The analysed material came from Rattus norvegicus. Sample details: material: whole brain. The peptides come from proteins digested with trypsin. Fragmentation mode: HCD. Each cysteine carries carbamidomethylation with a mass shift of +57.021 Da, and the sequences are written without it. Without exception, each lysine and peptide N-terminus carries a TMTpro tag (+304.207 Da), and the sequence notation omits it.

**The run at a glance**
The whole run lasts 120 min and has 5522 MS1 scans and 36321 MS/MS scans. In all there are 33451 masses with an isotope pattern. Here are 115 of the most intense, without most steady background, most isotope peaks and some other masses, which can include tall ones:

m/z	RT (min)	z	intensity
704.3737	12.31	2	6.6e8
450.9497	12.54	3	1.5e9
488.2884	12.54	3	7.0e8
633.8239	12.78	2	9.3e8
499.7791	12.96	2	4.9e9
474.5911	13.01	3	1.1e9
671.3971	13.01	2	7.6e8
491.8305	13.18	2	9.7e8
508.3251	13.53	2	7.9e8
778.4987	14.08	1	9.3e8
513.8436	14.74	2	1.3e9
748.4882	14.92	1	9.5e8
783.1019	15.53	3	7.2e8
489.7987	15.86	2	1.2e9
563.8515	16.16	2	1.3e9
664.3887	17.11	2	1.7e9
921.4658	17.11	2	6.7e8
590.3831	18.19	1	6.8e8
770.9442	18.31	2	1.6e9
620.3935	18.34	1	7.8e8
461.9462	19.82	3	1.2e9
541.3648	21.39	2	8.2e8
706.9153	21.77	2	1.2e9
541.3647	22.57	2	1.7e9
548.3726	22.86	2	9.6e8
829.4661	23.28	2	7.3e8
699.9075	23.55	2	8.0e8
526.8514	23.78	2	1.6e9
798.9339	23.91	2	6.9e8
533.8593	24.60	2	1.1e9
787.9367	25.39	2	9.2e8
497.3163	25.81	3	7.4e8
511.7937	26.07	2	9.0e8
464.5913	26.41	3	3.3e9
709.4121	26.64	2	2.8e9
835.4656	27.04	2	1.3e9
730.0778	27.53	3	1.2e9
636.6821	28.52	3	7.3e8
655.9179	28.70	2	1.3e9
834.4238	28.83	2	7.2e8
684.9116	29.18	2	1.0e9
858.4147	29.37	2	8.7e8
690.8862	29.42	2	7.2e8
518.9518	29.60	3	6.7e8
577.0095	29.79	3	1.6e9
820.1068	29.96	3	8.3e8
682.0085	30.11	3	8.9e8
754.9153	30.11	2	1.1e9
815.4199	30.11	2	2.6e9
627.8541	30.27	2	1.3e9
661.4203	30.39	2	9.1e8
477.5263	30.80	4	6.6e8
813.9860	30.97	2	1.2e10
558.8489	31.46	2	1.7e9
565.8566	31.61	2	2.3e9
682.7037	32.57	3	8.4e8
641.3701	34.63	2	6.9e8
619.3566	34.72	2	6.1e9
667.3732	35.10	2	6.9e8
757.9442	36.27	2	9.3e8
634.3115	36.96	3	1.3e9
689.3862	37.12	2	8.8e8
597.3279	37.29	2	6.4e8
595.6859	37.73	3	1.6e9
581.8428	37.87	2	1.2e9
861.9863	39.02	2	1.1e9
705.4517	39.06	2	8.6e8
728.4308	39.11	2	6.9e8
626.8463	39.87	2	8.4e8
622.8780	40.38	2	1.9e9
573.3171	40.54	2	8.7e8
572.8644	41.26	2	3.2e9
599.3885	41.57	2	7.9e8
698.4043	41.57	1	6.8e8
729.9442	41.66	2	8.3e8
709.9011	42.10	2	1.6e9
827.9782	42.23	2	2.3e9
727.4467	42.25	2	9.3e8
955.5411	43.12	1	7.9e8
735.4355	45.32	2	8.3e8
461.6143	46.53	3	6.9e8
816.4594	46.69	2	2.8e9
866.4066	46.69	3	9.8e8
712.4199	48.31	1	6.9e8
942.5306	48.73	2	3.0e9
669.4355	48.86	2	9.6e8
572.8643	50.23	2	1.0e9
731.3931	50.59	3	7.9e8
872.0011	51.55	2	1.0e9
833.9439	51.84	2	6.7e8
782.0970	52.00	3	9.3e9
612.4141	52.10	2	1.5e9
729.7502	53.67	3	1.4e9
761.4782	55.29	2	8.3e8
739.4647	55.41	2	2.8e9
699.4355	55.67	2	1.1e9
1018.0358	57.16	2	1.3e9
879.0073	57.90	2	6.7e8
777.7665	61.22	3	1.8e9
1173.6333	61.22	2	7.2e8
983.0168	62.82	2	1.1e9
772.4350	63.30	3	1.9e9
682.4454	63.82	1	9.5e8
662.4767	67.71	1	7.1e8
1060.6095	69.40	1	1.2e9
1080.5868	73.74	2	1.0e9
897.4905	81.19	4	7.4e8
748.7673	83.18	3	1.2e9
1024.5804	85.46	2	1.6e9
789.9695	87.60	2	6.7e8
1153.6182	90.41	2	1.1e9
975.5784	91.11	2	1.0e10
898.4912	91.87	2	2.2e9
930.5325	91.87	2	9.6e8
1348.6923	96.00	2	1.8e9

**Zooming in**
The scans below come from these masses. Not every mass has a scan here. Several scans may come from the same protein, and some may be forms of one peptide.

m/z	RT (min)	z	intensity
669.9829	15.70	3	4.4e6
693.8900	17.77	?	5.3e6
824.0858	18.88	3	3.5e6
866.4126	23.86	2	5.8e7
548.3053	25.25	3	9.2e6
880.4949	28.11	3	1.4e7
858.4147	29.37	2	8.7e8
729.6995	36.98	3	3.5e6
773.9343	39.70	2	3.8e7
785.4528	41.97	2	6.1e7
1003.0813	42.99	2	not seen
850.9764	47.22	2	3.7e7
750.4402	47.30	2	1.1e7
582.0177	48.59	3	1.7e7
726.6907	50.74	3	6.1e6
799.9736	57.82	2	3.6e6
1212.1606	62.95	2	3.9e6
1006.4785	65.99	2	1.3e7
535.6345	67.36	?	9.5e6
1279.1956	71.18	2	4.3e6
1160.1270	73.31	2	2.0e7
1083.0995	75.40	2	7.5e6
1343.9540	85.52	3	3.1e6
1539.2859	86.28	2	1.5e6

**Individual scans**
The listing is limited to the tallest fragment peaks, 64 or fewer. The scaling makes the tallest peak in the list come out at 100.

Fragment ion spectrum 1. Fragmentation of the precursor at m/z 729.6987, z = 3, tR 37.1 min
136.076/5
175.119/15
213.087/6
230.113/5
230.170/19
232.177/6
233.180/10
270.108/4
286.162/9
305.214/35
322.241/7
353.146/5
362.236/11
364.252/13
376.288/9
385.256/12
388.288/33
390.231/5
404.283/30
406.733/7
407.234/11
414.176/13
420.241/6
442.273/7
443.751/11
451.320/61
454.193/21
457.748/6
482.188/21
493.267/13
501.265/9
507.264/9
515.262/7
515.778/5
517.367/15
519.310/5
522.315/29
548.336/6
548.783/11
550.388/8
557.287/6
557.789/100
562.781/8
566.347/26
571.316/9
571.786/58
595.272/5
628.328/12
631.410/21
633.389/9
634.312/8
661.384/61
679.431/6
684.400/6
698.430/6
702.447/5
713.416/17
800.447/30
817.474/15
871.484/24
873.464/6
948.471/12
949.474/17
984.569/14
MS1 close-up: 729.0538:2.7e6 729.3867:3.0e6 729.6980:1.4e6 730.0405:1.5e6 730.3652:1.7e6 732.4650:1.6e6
Suggested sequence: VLNADTQEPM(+15.99)MDHPLR
Probability: 0.55
Next best: VLNADTQEPMM(+15.99)DHPLR, probability 0.40
From: Amyloid-beta A4 precursor protein-binding family A member 1 (Apba1, O35430)
Ions assigned for the first candidate:
y1+ 175.12
y3+ 385.26
y4+ 522.32
y15+++ 595.27
b1+ 404.28
b2+ 517.37
b3+ 631.41
b4+ 702.45
b5+ 817.47
y8-CH4SO+ 948.47
b5-NH3+ 800.45
a1+ 376.29
whole tag 305.21

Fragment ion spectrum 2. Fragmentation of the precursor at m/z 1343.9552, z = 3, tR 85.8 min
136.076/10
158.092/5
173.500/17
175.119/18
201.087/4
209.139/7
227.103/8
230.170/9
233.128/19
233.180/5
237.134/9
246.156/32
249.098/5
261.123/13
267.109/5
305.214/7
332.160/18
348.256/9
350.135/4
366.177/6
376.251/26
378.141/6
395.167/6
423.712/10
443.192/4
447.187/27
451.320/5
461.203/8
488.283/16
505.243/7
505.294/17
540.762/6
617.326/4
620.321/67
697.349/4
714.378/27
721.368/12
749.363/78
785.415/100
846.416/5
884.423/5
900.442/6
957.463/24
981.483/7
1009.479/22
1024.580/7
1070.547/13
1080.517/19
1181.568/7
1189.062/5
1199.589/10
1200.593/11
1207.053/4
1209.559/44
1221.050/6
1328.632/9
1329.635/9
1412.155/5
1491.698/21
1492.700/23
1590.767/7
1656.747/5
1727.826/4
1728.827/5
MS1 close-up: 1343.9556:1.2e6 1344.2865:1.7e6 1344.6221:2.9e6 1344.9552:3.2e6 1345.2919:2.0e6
Suggested sequence: AEDEPYAEPYADYGGLQEHVYEEIGDAPELEAR
Probability: 0.99
From: Amyloid-beta A4 precursor protein-binding family A member 1 (Apba1, O35430)
Ions assigned:
y1+ 175.12
y2+ 246.16
y4+ 488.28
y5+ 617.33
y6+ 714.38
y7+ 785.42
y8+ 900.44
y9+ 957.46
y10+ 1070.55
y11+ 1199.59
y12+ 1328.63
y13+ 1491.70
y14+ 1590.77
y15+ 1727.83
b1+ 376.25
b2+ 505.29
b3+ 620.32
b4+ 749.36
b5+ 846.42
b6+ 1009.48
b7+ 1080.52
b8+ 1209.56
y1-NH3+ 158.09
y6-NH3+ 697.35
y11-H2O+ 1181.57
a1+ 348.26
a4+ 721.37
a6+ 981.48
int AE 201.09
int HV-CO 209.14
int EP 227.10
int PY-CO 233.13
int HV 237.13
int EH-H2O 249.10
int PY 261.12
int EH 267.11
int PYA 332.16
int YAD 350.14
int EHV 366.18
int QEH 395.17
int PYAD 447.19
int EPYA 461.20
immonium Y 136.08
whole tag 305.21
y11+ isotope 1200.59
y12+ isotope 1329.64
y13+ isotope 1492.70
y15+ isotope 1728.83

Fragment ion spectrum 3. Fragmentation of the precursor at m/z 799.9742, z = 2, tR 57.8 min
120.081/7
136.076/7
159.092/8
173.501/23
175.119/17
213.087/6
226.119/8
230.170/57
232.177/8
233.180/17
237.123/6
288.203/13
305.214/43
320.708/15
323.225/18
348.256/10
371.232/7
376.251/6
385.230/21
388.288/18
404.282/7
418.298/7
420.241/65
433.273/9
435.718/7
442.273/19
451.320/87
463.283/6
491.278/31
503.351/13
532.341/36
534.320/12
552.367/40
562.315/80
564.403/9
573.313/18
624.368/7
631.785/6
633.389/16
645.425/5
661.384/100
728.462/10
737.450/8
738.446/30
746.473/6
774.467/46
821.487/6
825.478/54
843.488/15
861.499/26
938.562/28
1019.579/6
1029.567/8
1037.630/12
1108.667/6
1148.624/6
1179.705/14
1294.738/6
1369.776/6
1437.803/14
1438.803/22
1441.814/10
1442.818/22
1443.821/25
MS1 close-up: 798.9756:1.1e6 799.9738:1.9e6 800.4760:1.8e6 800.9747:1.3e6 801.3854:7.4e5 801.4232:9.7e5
Suggested sequence: DAAVISWTK
Probability: 0.99
From: Fibroblast growth factor receptor (Fgfr2, F1LSG7)
Ions assigned:
y1+ 451.32
y2+ 552.37
y3+ 738.45
y4+ 825.48
y5+ 938.56
y6+ 1037.63
y7+ 1108.67
y8+ 1179.71
b1+ 420.24
b2+ 491.28
b3+ 562.32
b4+ 661.38
b5+ 774.47
b6+ 861.50
b8+ 1148.62
b6-H2O+ 843.49
b7-H2O+ 1029.57
a2+ 463.28
a3+ 534.32
a4+ 633.39
a5+ 746.47
immonium W 159.09
whole tag 305.21

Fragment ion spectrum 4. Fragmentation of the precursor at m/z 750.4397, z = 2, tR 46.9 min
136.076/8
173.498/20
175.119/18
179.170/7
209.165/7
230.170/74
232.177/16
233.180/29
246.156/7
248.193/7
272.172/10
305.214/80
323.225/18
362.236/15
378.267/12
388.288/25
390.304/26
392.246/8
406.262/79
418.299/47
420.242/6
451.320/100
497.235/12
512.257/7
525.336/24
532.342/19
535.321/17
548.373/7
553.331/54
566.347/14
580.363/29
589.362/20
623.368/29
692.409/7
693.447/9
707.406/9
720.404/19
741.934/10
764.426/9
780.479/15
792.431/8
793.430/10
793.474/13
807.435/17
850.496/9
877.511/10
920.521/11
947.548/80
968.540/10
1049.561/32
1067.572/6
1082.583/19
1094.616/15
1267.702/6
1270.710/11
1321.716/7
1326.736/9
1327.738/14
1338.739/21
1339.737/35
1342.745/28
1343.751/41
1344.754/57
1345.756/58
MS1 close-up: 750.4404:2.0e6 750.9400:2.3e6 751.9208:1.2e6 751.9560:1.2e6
Suggested sequence: INGMSIEK
Probability: 0.99
From: Neural cell adhesion molecule L1 (L1cam, Q05695)
Ions assigned:
y1+ 451.32
y2+ 580.36
y3+ 693.45
y4+ 780.48
y6+ 968.54
y7+ 1082.58
b1+ 418.30
b2+ 532.34
b3+ 589.36
b4+ 720.40
b5+ 807.44
b6+ 920.52
b7+ 1049.56
a1+ 390.30
a4+ 692.41
precursor-NH3++ 741.93
whole tag 305.21

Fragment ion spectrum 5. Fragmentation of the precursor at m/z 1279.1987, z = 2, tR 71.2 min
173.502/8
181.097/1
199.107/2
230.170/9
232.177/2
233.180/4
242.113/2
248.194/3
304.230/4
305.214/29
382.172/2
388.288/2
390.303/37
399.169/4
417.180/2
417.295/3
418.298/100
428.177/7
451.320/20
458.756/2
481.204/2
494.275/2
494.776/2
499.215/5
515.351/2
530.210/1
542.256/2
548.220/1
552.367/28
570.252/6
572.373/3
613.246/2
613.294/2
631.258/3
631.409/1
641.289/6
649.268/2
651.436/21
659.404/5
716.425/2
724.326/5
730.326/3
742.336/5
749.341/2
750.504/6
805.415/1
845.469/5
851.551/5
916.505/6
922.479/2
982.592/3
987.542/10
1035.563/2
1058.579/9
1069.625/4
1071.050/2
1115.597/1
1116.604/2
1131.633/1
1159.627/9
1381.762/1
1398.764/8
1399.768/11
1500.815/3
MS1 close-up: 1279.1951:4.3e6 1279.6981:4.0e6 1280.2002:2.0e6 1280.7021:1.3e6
Suggested sequence: LPGSGEAAATPTMSMTVVTK
Probability: 0.99
From: Phosphofurin acidic cluster sorting protein 2 (Pacs2, D3ZJG4)
Ions assigned:
y1+ 451.32
y2+ 552.37
y3+ 651.44
y4+ 750.50
y5+ 851.55
y6+ 982.59
y7+ 1069.63
y10+ 1398.76
b1+ 418.30
b2+ 515.35
b3+ 572.37
b4+ 659.40
b5+ 716.43
b6+ 845.47
b7+ 916.51
b8+ 987.54
b9+ 1058.58
b10+ 1159.63
a1+ 390.30
a4+ 631.41
a10+ 1131.63
int TP-H2O 181.10
int TP 199.11
int PGS 242.11
int PTMS 417.18
int PGSGE 428.18
int PGSGEA 499.22
int PTMSM 548.22
int PTMSMT 649.27
whole tag 305.21
y10+ isotope 1399.77

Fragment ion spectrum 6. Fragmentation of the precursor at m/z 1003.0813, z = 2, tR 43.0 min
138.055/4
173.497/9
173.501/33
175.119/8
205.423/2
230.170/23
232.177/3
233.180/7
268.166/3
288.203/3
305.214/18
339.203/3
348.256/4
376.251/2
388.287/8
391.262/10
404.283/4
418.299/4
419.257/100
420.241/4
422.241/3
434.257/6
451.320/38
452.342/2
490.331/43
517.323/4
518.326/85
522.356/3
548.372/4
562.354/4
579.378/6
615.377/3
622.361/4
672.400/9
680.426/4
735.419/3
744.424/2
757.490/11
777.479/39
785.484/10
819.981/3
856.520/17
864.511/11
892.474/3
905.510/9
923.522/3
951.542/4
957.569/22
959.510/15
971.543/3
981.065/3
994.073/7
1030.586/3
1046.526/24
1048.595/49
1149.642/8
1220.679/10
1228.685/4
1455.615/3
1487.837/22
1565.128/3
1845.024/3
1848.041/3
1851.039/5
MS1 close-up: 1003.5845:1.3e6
Suggested sequence: NVPGLATPSSPTQK
Probability: 0.99
From: Protein phosphatase 6, regulatory subunit 2 (Ppp6r2, A0A0G2JV49)
Ions assigned:
y1+ 451.32
y2+ 579.38
y3+ 680.43
y4+ 777.48
y5+ 864.51
y6+ 951.54
y7+ 1048.60
y8+ 1149.64
y9+ 1220.68
y12+ 1487.84
y12++ 744.42
b1+ 419.26
b2+ 518.33
b3+ 615.38
b4+ 672.40
b5+ 785.48
b6+ 856.52
b7+ 957.57
b10+ 1228.69
y2-NH3+ 562.35
y7-H2O+ 1030.59
y12-H2O++ 735.42
a1+ 391.26
a2+ 490.33
a5+ 757.49
precursor-H2O++ 994.07
int PGL 268.17
int PGLA 339.20
whole tag 305.21

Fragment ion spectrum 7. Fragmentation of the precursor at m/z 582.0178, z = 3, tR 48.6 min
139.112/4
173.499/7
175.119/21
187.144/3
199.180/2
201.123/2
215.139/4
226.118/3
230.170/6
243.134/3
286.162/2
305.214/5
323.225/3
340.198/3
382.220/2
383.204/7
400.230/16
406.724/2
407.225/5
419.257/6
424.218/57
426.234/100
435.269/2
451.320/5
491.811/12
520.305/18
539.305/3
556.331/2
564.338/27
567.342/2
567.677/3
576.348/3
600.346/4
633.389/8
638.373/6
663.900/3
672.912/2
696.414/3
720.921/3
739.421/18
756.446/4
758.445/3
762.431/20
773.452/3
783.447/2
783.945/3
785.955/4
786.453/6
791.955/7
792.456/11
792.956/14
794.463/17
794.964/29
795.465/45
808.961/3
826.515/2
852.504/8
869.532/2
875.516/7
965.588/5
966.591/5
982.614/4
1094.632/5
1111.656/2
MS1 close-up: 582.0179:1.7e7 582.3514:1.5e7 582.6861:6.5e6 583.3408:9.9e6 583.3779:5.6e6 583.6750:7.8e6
Suggested sequence: NTLELITVRPQR
Probability: 0.99
From: Anillin, actin binding protein (Anln, A0A8I6AE50)
Ions assigned:
y1+ 175.12
y3+ 400.23
y4+ 556.33
y6+ 756.45
y7+ 869.53
y7++ 435.27
y8+ 982.61
y8++ 491.81
y9+ 1111.66
b1+ 419.26
b2+ 520.31
b3+ 633.39
b4+ 762.43
b5+ 875.52
b9++ 672.91
y3-H2O+ 382.22
y3-NH3+ 383.20
y4-NH3+ 539.31
y5-NH3+ 638.37
y6-NH3+ 739.42
y7-NH3+ 852.50
y8-NH3+ 965.59
y9-NH3+ 1094.63
b9-H2O++ 663.90
precursor-NH3+++ 576.35
whole tag 305.21
y8-NH3+ isotope 966.59

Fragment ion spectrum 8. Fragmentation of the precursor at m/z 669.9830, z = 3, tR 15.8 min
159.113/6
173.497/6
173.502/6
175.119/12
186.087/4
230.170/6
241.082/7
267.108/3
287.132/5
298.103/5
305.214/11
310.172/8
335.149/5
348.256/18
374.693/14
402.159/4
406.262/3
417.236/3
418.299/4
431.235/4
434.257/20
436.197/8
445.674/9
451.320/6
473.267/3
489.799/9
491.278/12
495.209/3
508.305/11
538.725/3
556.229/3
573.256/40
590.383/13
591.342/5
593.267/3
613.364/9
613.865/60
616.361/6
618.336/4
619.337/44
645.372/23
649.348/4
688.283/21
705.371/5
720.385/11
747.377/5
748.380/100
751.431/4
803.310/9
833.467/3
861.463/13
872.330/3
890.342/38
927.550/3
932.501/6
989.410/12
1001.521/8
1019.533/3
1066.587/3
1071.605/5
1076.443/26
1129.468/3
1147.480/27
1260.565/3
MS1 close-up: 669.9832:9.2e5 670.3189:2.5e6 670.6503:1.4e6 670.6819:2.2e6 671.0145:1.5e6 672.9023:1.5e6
Suggested sequence: EGQEIASVSDDHTCR
Probability: 0.99
From: Nucleoporin 37 (Nup37, A0A8I6GDJ4)
Ions assigned:
y1+ 175.12
y2+ 335.15
y3+ 436.20
y4+ 573.26
y4++ 287.13
y5+ 688.28
y6+ 803.31
y6++ 402.16
y7+ 890.34
y7++ 445.67
y8+ 989.41
y8++ 495.21
y9+ 1076.44
y9++ 538.73
y10+ 1147.48
y11+ 1260.57
b1+ 434.26
b2+ 491.28
b3+ 619.34
b4+ 748.38
b5+ 861.46
b6+ 932.50
b7+ 1019.53
y4-NH3+ 556.23
y7-H2O+ 872.33
y10-H2O+ 1129.47
b2-H2O+ 473.27
b7-H2O+ 1001.52
a1+ 406.26
a3+ 591.34
a4+ 720.39
a5+ 833.47
int GQ 186.09
whole tag 305.21

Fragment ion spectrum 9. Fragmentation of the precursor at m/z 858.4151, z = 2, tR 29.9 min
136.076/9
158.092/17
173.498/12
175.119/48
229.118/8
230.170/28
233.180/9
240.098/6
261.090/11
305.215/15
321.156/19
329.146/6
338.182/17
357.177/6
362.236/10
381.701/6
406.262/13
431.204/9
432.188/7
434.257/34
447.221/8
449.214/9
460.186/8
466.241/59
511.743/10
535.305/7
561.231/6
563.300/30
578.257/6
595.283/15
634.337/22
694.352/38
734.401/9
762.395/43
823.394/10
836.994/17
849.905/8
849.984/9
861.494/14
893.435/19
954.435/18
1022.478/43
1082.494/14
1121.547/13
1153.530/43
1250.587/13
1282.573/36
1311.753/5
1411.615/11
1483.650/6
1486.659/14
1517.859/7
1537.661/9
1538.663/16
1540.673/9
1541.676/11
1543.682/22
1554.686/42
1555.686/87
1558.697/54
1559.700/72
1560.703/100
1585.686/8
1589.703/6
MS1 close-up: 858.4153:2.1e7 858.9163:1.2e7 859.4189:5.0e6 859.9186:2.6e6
Suggested sequence: EEAQMEVEQYR
Probability: 0.99
From: V-type proton ATPase subunit G (Atp6v1g2, F7EMR7)
Ions assigned:
y1+ 175.12
y2+ 338.18
y3+ 466.24
y4+ 595.28
y5+ 694.35
y6+ 823.39
y7+ 954.44
y8+ 1082.49
y9+ 1153.53
y10+ 1282.57
b1+ 434.26
b2+ 563.30
b3+ 634.34
b4+ 762.40
b5+ 893.44
b6+ 1022.48
b7+ 1121.55
b8+ 1250.59
y1-NH3+ 158.09
y2-NH3+ 321.16
y3-NH3+ 449.21
y4-NH3+ 578.26
a1+ 406.26
a2+ 535.31
a4+ 734.40
precursor-NH3++ 849.91
int EV 229.12
int ME 261.09
int EAQ 329.15
int VEQ 357.18
int EAQM 460.19
immonium Y 136.08
whole tag 305.22

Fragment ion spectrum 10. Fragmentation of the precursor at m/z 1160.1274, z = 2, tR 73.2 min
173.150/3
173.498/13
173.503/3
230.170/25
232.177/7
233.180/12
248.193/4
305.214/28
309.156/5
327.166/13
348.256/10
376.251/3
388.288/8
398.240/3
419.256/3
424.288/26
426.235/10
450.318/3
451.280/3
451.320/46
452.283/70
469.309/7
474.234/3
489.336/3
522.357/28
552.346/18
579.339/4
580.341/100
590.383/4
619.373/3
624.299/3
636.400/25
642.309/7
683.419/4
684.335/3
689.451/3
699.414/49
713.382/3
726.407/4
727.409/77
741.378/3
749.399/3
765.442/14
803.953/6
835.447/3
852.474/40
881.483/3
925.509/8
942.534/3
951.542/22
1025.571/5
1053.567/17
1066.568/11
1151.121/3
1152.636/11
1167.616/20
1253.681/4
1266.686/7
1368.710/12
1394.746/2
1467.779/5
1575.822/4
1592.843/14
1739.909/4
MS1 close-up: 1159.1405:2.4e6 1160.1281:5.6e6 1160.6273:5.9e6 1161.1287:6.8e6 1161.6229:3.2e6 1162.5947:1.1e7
Suggested sequence: FQFPTQVTDVSENAK
Probability: 0.99
From: Serine/threonine-protein kinase MRCK alpha (Cdc42bpa, O54874)
Ions assigned:
y1+ 451.32
y2+ 522.36
y3+ 636.40
y4+ 765.44
y5+ 852.47
y6+ 951.54
y7+ 1066.57
y8+ 1167.62
y9+ 1266.69
y10+ 1394.75
y12+ 1592.84
y13+ 1739.91
b1+ 452.28
b2+ 580.34
b3+ 727.41
b5+ 925.51
b6+ 1053.57
b7+ 1152.64
b8+ 1253.68
b9+ 1368.71
b10+ 1467.78
y3-NH3+ 619.37
y5-NH3+ 835.45
y12-NH3+ 1575.82
a1+ 424.29
a2+ 552.35
a3+ 699.41
a6+ 1025.57
precursor-H2O++ 1151.12
int PTQ-H2O 309.16
int PTQ 327.17
int PTQV 426.24
int QFPT 474.23
int PTQVTD 642.31
whole tag 305.21

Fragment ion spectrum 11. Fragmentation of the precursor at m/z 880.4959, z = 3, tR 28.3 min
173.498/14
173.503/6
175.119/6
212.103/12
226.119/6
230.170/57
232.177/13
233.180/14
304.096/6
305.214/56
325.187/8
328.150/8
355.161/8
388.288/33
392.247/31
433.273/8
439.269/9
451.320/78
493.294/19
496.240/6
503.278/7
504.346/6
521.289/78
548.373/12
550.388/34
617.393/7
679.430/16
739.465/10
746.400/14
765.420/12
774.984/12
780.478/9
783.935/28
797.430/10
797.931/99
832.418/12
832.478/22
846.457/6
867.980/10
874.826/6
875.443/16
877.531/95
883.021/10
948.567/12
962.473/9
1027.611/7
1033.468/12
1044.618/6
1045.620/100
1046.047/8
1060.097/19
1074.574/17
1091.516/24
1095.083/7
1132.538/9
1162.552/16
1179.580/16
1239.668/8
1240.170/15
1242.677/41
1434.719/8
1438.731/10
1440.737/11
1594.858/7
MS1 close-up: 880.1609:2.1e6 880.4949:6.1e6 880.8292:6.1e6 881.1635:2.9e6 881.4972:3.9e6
Suggested sequence: SEPQESEAKPAPTEVK
Probability: 0.99
From: Neural cell adhesion molecule 1 (Ncam1, P13596)
Ions assigned:
y1+ 451.32
y2+ 550.39
y3+ 679.43
y4+ 780.48
y5+ 877.53
y5++ 439.27
y6+ 948.57
y7+ 1045.62
y8++ 739.47
y9++ 774.98
y11++ 883.02
y14++ 1060.10
b1+ 392.25
b2+ 521.29
b4+ 746.40
b5+ 875.44
b6+ 962.47
b7+ 1091.52
b8+ 1162.55
b9+ 1594.86
b9++ 797.93
b10++ 846.46
b15++ 1095.08
y7-H2O+ 1027.61
b2-H2O+ 503.28
a2+ 493.29
precursor-NH3+++ 874.83
int PQ 226.12
int PTE 328.15
int EPQ 355.16
int PAPTE 496.24
int AK 504.35
whole tag 305.21

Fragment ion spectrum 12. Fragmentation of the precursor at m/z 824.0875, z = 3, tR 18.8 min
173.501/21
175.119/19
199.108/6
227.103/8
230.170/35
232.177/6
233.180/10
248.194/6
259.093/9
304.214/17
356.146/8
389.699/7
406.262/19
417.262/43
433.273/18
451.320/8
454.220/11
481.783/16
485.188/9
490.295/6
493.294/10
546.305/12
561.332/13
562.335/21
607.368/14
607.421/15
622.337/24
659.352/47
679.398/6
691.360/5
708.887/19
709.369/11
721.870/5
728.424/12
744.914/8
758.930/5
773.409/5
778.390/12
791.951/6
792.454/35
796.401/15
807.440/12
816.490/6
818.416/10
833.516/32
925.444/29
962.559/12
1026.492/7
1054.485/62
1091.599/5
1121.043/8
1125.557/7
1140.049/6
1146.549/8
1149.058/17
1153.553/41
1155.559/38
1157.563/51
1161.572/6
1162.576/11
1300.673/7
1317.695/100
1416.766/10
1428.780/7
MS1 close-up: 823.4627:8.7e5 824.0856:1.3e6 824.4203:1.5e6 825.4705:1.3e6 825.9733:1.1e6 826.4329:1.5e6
Suggested sequence: TSESSEEVPEEEPEKR
Probability: 0.99
From: Family with sequence similarity 169, member A (Fam169a, A0A8I6G2A6)
Ions assigned:
y1+ 175.12
y2+ 607.42
y2++ 304.21
y4+ 833.52
y4++ 417.26
y5+ 962.56
y5++ 481.78
y6+ 1091.60
y6++ 546.31
y8+ 1317.70
y8++ 659.35
y9+ 1416.77
y9++ 708.89
y10++ 773.41
b1+ 406.26
b2+ 493.29
b3+ 622.34
b4+ 709.37
b5+ 796.40
b6+ 925.44
b7+ 1054.49
b8+ 1153.55
y4-NH3+ 816.49
y8-NH3+ 1300.67
b4-H2O+ 691.36
b5-H2O+ 778.39
b15-NH3++ 1140.05
a7+ 1026.49
a8+ 1125.56
precursor-NH3+++ 818.42
int PE-CO 199.11
int PE 227.10
int EE 259.09
int PEE 356.15
int PEEE 485.19

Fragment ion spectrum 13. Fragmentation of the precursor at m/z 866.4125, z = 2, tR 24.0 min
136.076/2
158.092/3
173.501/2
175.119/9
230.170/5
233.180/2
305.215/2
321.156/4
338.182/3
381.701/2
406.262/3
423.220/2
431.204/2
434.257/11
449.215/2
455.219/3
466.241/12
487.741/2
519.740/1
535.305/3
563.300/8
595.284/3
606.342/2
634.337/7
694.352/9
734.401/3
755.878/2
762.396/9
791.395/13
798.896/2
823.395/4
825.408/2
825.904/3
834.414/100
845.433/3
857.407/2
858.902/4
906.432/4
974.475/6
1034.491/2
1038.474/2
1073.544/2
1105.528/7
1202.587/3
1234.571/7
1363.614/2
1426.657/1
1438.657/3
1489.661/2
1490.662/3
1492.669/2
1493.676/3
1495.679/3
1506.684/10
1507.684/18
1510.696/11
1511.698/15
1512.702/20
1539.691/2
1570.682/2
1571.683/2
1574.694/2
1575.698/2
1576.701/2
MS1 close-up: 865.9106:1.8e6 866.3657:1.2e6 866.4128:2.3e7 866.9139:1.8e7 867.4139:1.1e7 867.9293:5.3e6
Against scan 9, this peptide measures about 15.99 Da heavier. Shared peaks include scan 9's b3+, b4+, y1+, y2+, y3+, y4+, y5+ and y6+. Shifted by that mass: that scan's b6+ to 1038.47.
Suggested sequence: EEAQM(+15.99)EVEQYR
Probability: 0.99
From: V-type proton ATPase subunit G (Atp6v1g2, F7EMR7)
Ions assigned:
y1+ 175.12
y2+ 338.18
y3+ 466.24
y4+ 595.28
y5+ 694.35
y6+ 823.40
b1+ 434.26
b2+ 563.30
b3+ 634.34
b4+ 762.40
b6+ 1038.47
y1-NH3+ 158.09
y2-NH3+ 321.16
y3-NH3+ 449.22
y7-CH4SO+ 906.43
y8-CH4SO+ 1034.49
y9-CH4SO+ 1105.53
y10-CH4SO+ 1234.57
b5-CH4SO+ 845.43
b6-CH4SO+ 974.48
b7-CH4SO+ 1073.54
b8-CH4SO+ 1202.59
b10-H2O+ 1539.69
a1+ 406.26
a2+ 535.31
a3+ 606.34
a4+ 734.40
precursor-CH4SO++ 834.41
precursor-H2O++ 857.41
immonium Y 136.08
whole tag 305.22

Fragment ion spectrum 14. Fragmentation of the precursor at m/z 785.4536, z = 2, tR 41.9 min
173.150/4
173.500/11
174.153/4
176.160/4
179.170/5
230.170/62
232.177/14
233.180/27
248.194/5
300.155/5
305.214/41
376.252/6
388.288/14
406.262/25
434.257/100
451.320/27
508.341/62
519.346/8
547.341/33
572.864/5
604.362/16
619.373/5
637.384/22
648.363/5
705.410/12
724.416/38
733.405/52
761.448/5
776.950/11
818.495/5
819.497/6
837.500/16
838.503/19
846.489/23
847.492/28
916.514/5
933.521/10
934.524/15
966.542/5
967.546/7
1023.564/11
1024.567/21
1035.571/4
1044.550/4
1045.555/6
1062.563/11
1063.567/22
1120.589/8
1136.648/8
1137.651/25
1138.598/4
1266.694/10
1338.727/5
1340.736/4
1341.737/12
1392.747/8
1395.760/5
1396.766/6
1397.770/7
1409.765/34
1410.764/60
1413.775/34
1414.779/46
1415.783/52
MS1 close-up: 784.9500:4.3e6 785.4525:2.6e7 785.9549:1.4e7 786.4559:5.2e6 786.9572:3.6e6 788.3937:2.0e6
Suggested sequence: ELGELSEGK
Probability: 0.99
From: 15-oxoprostaglandin 13-reductase (Ptgr3, D4A264)
Ions assigned:
y1+ 451.32
y2+ 508.34
y3+ 637.38
y4+ 724.42
y5+ 837.50
y6+ 966.54
y7+ 1023.56
y8+ 1136.65
b1+ 434.26
b2+ 547.34
b3+ 604.36
b4+ 733.41
b5+ 846.49
b6+ 933.52
b7+ 1062.56
y3-H2O+ 619.37
y5-H2O+ 819.50
b7-H2O+ 1044.55
a1+ 406.26
a2+ 519.35
a4+ 705.41
a5+ 818.50
int LGE 300.16
whole tag 305.21

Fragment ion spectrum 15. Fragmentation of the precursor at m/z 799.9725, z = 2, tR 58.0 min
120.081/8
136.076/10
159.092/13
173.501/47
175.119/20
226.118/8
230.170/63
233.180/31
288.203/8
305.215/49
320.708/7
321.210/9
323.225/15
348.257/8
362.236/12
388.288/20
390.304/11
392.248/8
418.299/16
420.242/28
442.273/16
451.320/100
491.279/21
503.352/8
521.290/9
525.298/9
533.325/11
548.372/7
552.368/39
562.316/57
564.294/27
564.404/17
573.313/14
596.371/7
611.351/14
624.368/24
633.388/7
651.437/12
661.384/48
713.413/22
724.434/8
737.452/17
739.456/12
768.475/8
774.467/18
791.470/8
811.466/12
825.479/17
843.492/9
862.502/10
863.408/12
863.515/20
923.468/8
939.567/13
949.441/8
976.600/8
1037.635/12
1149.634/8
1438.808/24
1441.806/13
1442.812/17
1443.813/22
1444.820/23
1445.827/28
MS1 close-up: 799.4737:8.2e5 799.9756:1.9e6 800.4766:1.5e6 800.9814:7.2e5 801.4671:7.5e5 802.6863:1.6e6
The same precursor as scan 3 and at about the same time. Shared peaks include that scan's b2+, b3+, b4+, b5+, y1+, y2+, y4+ and y6+.
Suggested sequence: DAAVISWTK
Probability: 0.99
From: Fibroblast growth factor receptor (Fgfr2, F1LSG7)
Ions assigned:
y1+ 451.32
y2+ 552.37
y4+ 825.48
y6+ 1037.64
b1+ 420.24
b2+ 491.28
b3+ 562.32
b4+ 661.38
b5+ 774.47
b6-H2O+ 843.49
a1+ 392.25
a4+ 633.39
immonium W 159.09
whole tag 305.22

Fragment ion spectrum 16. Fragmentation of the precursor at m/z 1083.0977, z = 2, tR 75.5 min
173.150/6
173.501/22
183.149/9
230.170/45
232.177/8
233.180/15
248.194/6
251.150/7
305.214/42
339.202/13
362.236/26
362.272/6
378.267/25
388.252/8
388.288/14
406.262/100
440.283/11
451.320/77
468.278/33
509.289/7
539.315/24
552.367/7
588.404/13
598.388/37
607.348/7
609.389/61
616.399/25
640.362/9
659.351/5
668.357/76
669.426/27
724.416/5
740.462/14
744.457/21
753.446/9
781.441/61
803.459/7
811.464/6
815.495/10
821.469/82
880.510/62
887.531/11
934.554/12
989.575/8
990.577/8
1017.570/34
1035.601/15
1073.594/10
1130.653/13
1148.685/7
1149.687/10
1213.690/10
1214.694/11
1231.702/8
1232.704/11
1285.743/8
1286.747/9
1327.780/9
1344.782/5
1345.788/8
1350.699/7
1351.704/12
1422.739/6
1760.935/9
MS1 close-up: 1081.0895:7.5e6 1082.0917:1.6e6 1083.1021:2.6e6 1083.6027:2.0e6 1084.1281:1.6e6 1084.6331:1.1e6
Suggested sequence: TPIQAGGYGEFAAFK
Probability: 0.99
From: non-specific serine/threonine protein kinase (Braf, A0ABK0LDY4)
Ions assigned:
y1+ 451.32
y2+ 598.39
y3+ 669.43
y4+ 740.46
y5+ 887.53
y7+ 1073.59
y10+ 1350.70
b1+ 406.26
b3+ 616.40
b4+ 744.46
b5+ 815.50
a1+ 378.27
a3+ 588.40
int PIQ 339.20
whole tag 305.21

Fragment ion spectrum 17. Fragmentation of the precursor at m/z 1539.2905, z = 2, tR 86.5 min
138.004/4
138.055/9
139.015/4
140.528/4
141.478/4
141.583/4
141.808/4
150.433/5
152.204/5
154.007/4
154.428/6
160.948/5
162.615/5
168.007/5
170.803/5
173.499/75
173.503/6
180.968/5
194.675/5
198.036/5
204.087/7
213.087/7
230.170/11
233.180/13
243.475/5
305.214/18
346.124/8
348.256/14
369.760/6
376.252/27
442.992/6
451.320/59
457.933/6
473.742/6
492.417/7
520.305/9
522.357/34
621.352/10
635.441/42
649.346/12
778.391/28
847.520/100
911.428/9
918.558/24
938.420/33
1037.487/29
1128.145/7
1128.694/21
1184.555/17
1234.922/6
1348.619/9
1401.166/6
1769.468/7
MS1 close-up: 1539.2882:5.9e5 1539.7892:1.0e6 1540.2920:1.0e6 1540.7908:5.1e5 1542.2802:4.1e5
Suggested sequence: AGSEECVFYTDEVASPLAPDLAK
Probability: 0.99
From: MTSS I-BAR domain containing 2 (Mtss2, D4A3S6)
Ions assigned:
y1+ 451.32
y2+ 522.36
y3+ 635.44
y5+ 847.52
y6+ 918.56
y8+ 1128.69
b1+ 376.25
b3+ 520.31
b4+ 649.35
b5+ 778.39
b6+ 938.42
b7+ 1037.49
b8+ 1184.56
a1+ 348.26
a4+ 621.35
int PD 213.09
int SEE 346.12
whole tag 305.21

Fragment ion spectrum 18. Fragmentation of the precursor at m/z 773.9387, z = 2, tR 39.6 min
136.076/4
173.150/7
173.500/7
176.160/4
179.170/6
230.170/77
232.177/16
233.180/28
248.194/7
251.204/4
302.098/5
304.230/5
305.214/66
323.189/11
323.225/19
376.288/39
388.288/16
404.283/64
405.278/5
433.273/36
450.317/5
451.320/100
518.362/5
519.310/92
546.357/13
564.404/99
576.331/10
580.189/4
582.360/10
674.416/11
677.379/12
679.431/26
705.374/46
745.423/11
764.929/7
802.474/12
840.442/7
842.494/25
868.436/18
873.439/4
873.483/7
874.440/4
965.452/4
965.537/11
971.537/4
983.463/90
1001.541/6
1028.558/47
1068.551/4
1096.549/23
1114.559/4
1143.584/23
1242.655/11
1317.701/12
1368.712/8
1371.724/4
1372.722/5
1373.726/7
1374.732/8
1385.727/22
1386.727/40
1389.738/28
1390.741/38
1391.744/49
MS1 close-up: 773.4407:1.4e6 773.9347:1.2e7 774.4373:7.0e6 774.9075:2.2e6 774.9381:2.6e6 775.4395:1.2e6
Suggested sequence: VDGEYDLK
Probability: 0.90
From: Vacuolar protein sorting-associated protein 33B (Vps33b, Q63616)
Ions assigned:
y1+ 451.32
y2+ 564.40
y3+ 679.43
y4+ 842.49
y5+ 971.54
y6+ 1028.56
y7+ 1143.58
b1+ 404.28
b2+ 519.31
b3+ 576.33
b4+ 705.37
b5+ 868.44
b6+ 983.46
b7+ 1096.55
b6-H2O+ 965.45
a1+ 376.29
a4+ 677.38
a5+ 840.44
a7+ 1068.55
precursor-H2O++ 764.93
int DGE 302.10
immonium Y 136.08
whole tag 305.21
Probable second peptide in the scan: QIQQYMK, 2+, precursor 773.95. Ions: b2+ 546.36, y2+ 582.36, b3+ 674.42, y3+ 745.42, b4+ 802.47, y4+ 873.48, b5+ 965.54, y5+ 1001.54

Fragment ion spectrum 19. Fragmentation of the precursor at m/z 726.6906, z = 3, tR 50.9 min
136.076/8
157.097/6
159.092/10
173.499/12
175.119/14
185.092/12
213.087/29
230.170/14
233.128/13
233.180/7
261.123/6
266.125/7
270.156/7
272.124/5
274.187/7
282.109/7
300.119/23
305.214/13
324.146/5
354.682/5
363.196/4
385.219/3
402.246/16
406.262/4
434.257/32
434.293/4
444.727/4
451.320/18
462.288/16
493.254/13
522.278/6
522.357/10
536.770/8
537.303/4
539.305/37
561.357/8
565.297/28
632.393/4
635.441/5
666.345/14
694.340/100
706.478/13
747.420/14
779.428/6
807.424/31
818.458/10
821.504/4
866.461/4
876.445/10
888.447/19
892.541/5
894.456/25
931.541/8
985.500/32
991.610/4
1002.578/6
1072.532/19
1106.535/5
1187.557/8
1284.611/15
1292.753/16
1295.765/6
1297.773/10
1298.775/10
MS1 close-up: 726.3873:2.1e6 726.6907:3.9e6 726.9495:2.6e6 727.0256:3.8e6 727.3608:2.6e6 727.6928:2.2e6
Suggested sequence: EMELSPDSPYWHQVR
Probability: 0.99
From: Putative phospholipase B-like 2 (Plbd2, Q4QQW8)
Ions assigned:
y1+ 175.12
y2+ 274.19
y3+ 402.25
y4+ 539.31
y4++ 270.16
y5++ 363.20
y6+ 888.45
y6++ 444.73
y7+ 985.50
y7++ 493.25
y8+ 1072.53
y8++ 536.77
y9+ 1187.56
y10+ 1284.61
b1+ 434.26
b2+ 565.30
b3+ 694.34
b4+ 807.42
b5+ 894.46
b7+ 1106.54
y3-NH3+ 385.22
y4-NH3+ 522.28
y5-NH3++ 354.68
b5-H2O+ 876.45
a1+ 406.26
a2+ 537.30
a3+ 666.35
a4+ 779.43
a5+ 866.46
int SP-CO 157.10
int SP 185.09
int PD 213.09
int PY-CO 233.13
int PY 261.12
int HQ 266.13
int SPD-H2O 282.11
int SPD 300.12
int WH 324.15
immonium Y 136.08
immonium W 159.09
whole tag 305.21

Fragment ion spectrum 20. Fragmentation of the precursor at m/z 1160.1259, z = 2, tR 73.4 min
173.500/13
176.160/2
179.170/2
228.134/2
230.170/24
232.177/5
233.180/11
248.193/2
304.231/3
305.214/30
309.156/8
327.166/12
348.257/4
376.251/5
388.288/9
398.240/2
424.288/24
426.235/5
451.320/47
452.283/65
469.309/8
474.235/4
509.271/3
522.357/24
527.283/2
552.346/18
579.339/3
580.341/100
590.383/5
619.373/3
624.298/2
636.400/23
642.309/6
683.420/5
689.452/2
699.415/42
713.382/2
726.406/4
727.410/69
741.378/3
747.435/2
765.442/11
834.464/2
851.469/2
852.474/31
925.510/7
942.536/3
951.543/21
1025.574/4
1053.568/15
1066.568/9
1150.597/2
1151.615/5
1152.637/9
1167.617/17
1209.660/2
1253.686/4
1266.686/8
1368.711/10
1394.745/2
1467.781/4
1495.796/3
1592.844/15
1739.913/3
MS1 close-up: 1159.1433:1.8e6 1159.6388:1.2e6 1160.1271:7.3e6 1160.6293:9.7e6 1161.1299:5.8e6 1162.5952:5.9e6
The same precursor as scan 10 and at about the same time. Shared peaks include that scan's y5+, y6+, y7+, y8+, y9+, y10+, y12+ and y13+.
Suggested sequence: FQFPTQVTDVSENAK
Probability: 0.99
From: Serine/threonine-protein kinase MRCK alpha (Cdc42bpa, O54874)
Ions assigned:
y1+ 451.32
y2+ 522.36
y3+ 636.40
y4+ 765.44
y5+ 852.47
y6+ 951.54
y7+ 1066.57
y8+ 1167.62
y9+ 1266.69
y10+ 1394.75
y11+ 1495.80
y12+ 1592.84
y13+ 1739.91
b1+ 452.28
b2+ 580.34
b3+ 727.41
b5+ 925.51
b6+ 1053.57
b7+ 1152.64
b8+ 1253.69
b9+ 1368.71
b10+ 1467.78
y3-NH3+ 619.37
y4-H2O+ 747.44
y5-H2O+ 834.46
y8-NH3+ 1150.60
a1+ 424.29
a2+ 552.35
a3+ 699.42
a6+ 1025.57
precursor-NH3++ 1151.62
int QV 228.13
int PTQ-H2O 309.16
int PTQ 327.17
int PTQV 426.24
int QFPT 474.24
int PTQVT 527.28
int PTQVTD 642.31
whole tag 305.21

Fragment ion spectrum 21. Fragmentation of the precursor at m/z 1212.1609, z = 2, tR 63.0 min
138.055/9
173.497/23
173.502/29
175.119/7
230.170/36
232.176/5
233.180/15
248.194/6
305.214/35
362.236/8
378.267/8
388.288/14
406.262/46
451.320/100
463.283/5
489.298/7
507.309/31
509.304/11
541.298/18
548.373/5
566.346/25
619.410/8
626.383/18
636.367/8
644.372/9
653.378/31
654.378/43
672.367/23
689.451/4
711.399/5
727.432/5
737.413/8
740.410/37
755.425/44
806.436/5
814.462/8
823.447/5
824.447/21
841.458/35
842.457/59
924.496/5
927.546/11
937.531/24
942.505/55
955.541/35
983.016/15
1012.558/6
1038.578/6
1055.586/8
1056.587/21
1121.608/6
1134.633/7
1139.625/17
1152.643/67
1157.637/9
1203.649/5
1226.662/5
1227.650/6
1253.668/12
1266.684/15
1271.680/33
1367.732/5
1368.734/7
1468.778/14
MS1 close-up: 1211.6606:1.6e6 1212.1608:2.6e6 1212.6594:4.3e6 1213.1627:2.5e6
Suggested sequence: TTFTSITTNPITTSSDK
Probability: 0.99
From: Zinc finger protein 385D (Znf385d, Q6AXX3)
Ions assigned:
y1+ 451.32
y2+ 566.35
y3+ 653.38
y4+ 740.41
y5+ 841.46
y6+ 942.51
y7+ 1055.59
y8+ 1152.64
y9+ 1266.68
y10+ 1367.73
y11+ 1468.78
b1+ 406.26
b2+ 507.31
b3+ 654.38
b4+ 755.43
b5+ 842.46
b6+ 955.54
b7+ 1056.59
b8+ 1157.64
b9+ 1271.68
b10+ 1368.73
y5-H2O+ 823.45
y6-H2O+ 924.50
y8-H2O+ 1134.63
b2-H2O+ 489.30
b3-H2O+ 636.37
b4-H2O+ 737.41
b5-H2O+ 824.45
b6-H2O+ 937.53
b7-H2O+ 1038.58
b8-H2O+ 1139.63
b9-H2O+ 1253.67
a1+ 378.27
a3+ 626.38
a4+ 727.43
a5+ 814.46
a6+ 927.55
precursor-NH3++ 1203.65
whole tag 305.21

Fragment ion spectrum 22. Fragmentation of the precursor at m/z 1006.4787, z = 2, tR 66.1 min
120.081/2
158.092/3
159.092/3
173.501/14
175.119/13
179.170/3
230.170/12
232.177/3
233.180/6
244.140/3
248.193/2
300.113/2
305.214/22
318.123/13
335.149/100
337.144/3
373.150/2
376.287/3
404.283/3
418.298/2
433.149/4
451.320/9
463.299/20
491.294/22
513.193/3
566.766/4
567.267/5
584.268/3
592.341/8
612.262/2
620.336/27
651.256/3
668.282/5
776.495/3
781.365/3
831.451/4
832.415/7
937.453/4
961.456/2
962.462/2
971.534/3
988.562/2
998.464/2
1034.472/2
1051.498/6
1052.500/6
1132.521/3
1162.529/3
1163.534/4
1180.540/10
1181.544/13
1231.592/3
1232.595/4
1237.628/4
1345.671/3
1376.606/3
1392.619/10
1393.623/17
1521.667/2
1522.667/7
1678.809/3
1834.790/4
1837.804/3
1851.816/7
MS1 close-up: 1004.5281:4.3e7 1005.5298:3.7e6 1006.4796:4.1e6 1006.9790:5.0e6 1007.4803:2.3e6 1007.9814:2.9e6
Suggested sequence: WEPDENGVIAFDCR
Probability: 0.99
From: Voltage-dependent calcium channel subunit alpha-2/delta-3 (Cacna2d3, Q8CFG5)
Ions assigned:
y1+ 175.12
y2+ 335.15
y5+ 668.28
y6+ 781.37
y8+ 937.45
y9+ 1051.50
y10+ 1180.54
y12+ 1392.62
y13+ 1521.67
b1+ 491.29
b2+ 620.34
b4+ 832.42
b5+ 961.46
b7+ 1132.52
b8+ 1231.59
y1-NH3+ 158.09
y2-NH3+ 318.12
y3-NH3+ 433.15
y5-NH3+ 651.26
y9-NH3+ 1034.47
y10-H2O+ 1162.53
a1+ 463.30
a2+ 592.34
int PDENG 513.19
int PDENGV 612.26
immonium F 120.08
immonium W 159.09
whole tag 305.21
b5+ isotope 962.46
y9+ isotope 1052.50
y10+ isotope 1181.54
b8+ isotope 1232.60

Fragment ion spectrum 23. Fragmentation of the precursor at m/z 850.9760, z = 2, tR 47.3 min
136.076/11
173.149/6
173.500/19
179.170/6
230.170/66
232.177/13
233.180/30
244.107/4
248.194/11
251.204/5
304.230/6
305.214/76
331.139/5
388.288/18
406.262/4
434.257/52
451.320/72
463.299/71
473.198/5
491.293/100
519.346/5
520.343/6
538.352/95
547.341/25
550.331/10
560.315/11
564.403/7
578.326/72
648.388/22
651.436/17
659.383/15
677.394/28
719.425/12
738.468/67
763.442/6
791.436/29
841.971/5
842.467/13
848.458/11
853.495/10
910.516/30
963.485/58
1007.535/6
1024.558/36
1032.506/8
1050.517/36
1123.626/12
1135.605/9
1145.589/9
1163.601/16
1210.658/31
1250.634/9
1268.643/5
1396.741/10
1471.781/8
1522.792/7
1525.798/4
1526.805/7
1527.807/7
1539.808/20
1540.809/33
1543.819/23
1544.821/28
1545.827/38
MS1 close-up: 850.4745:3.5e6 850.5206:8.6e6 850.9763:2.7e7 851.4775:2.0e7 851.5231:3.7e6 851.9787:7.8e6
Suggested sequence: GCIGVGDSSLK
Probability: 0.75
From: Similar to F-box and leucine-rich repeat protein 2 (Predicted), isoform CRA_a (Fbxl2, A6I3N0), if the peptide is right
Ions assigned:
y1+ 451.32
y2+ 564.40
y3+ 651.44
y4+ 738.47
y5+ 853.50
y6+ 910.52
b5+ 791.44
b6+ 848.46
b7+ 963.49
b8+ 1050.52
b10+ 1250.63
b8-H2O+ 1032.51
a5+ 763.44
precursor-H2O++ 841.97
precursor-NH3++ 842.47
whole tag 305.21

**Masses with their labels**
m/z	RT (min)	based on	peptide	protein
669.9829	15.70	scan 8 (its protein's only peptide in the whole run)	EGQEIASVSDDHTCR	Nup37 (rests on one peptide)
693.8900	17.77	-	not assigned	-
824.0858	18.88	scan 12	TSESSEEVPEEEPEKR	Fam169a
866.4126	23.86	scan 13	EEAQM(+15.99)EVEQYR	Atp6v1g2
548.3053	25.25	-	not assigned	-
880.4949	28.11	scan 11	SEPQESEAKPAPTEVK	Ncam1
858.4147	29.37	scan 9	EEAQMEVEQYR	Atp6v1g2
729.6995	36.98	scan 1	VLNADTQEPM(+15.99)MDHPLR (site uncertain)	Apba1
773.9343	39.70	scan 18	VDGEYDLK	Vps33b
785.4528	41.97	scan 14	ELGELSEGK	Ptgr3
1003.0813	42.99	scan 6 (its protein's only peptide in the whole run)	NVPGLATPSSPTQK	Ppp6r2 (rests on one peptide)
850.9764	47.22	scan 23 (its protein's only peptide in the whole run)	GCIGVGDSSLK (uncertain)	Fbxl2, if the peptide is right (rests on one peptide)
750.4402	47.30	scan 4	INGMSIEK	L1cam
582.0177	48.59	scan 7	NTLELITVRPQR	Anln
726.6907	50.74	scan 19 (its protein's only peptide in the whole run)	EMELSPDSPYWHQVR	Plbd2 (rests on one peptide)
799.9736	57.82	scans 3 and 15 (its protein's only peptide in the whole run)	DAAVISWTK	Fgfr2 (rests on one peptide)
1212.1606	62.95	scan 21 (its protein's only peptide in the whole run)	TTFTSITTNPITTSSDK	Znf385d (rests on one peptide)
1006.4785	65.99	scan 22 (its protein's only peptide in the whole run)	WEPDENGVIAFDCR	Cacna2d3 (rests on one peptide)
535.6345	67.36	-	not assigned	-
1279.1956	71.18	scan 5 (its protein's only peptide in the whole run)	LPGSGEAAATPTMSMTVVTK	Pacs2 (rests on one peptide)
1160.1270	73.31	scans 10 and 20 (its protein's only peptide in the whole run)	FQFPTQVTDVSENAK	Cdc42bpa (rests on one peptide)
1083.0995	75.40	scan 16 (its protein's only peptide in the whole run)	TPIQAGGYGEFAAFK	Braf (rests on one peptide)
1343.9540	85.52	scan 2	AEDEPYAEPYADYGGLQEHVYEEIGDAPELEAR	Apba1
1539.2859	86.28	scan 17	AGSEECVFYTDEVASPLAPDLAK	Mtss2

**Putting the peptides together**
- Scans 1 and 2: 2 peptides of Amyloid-beta A4 precursor protein-binding family A member 1 (Apba1, O35430). These scans cover residues 179-211 and 530-545 of its 839 residues.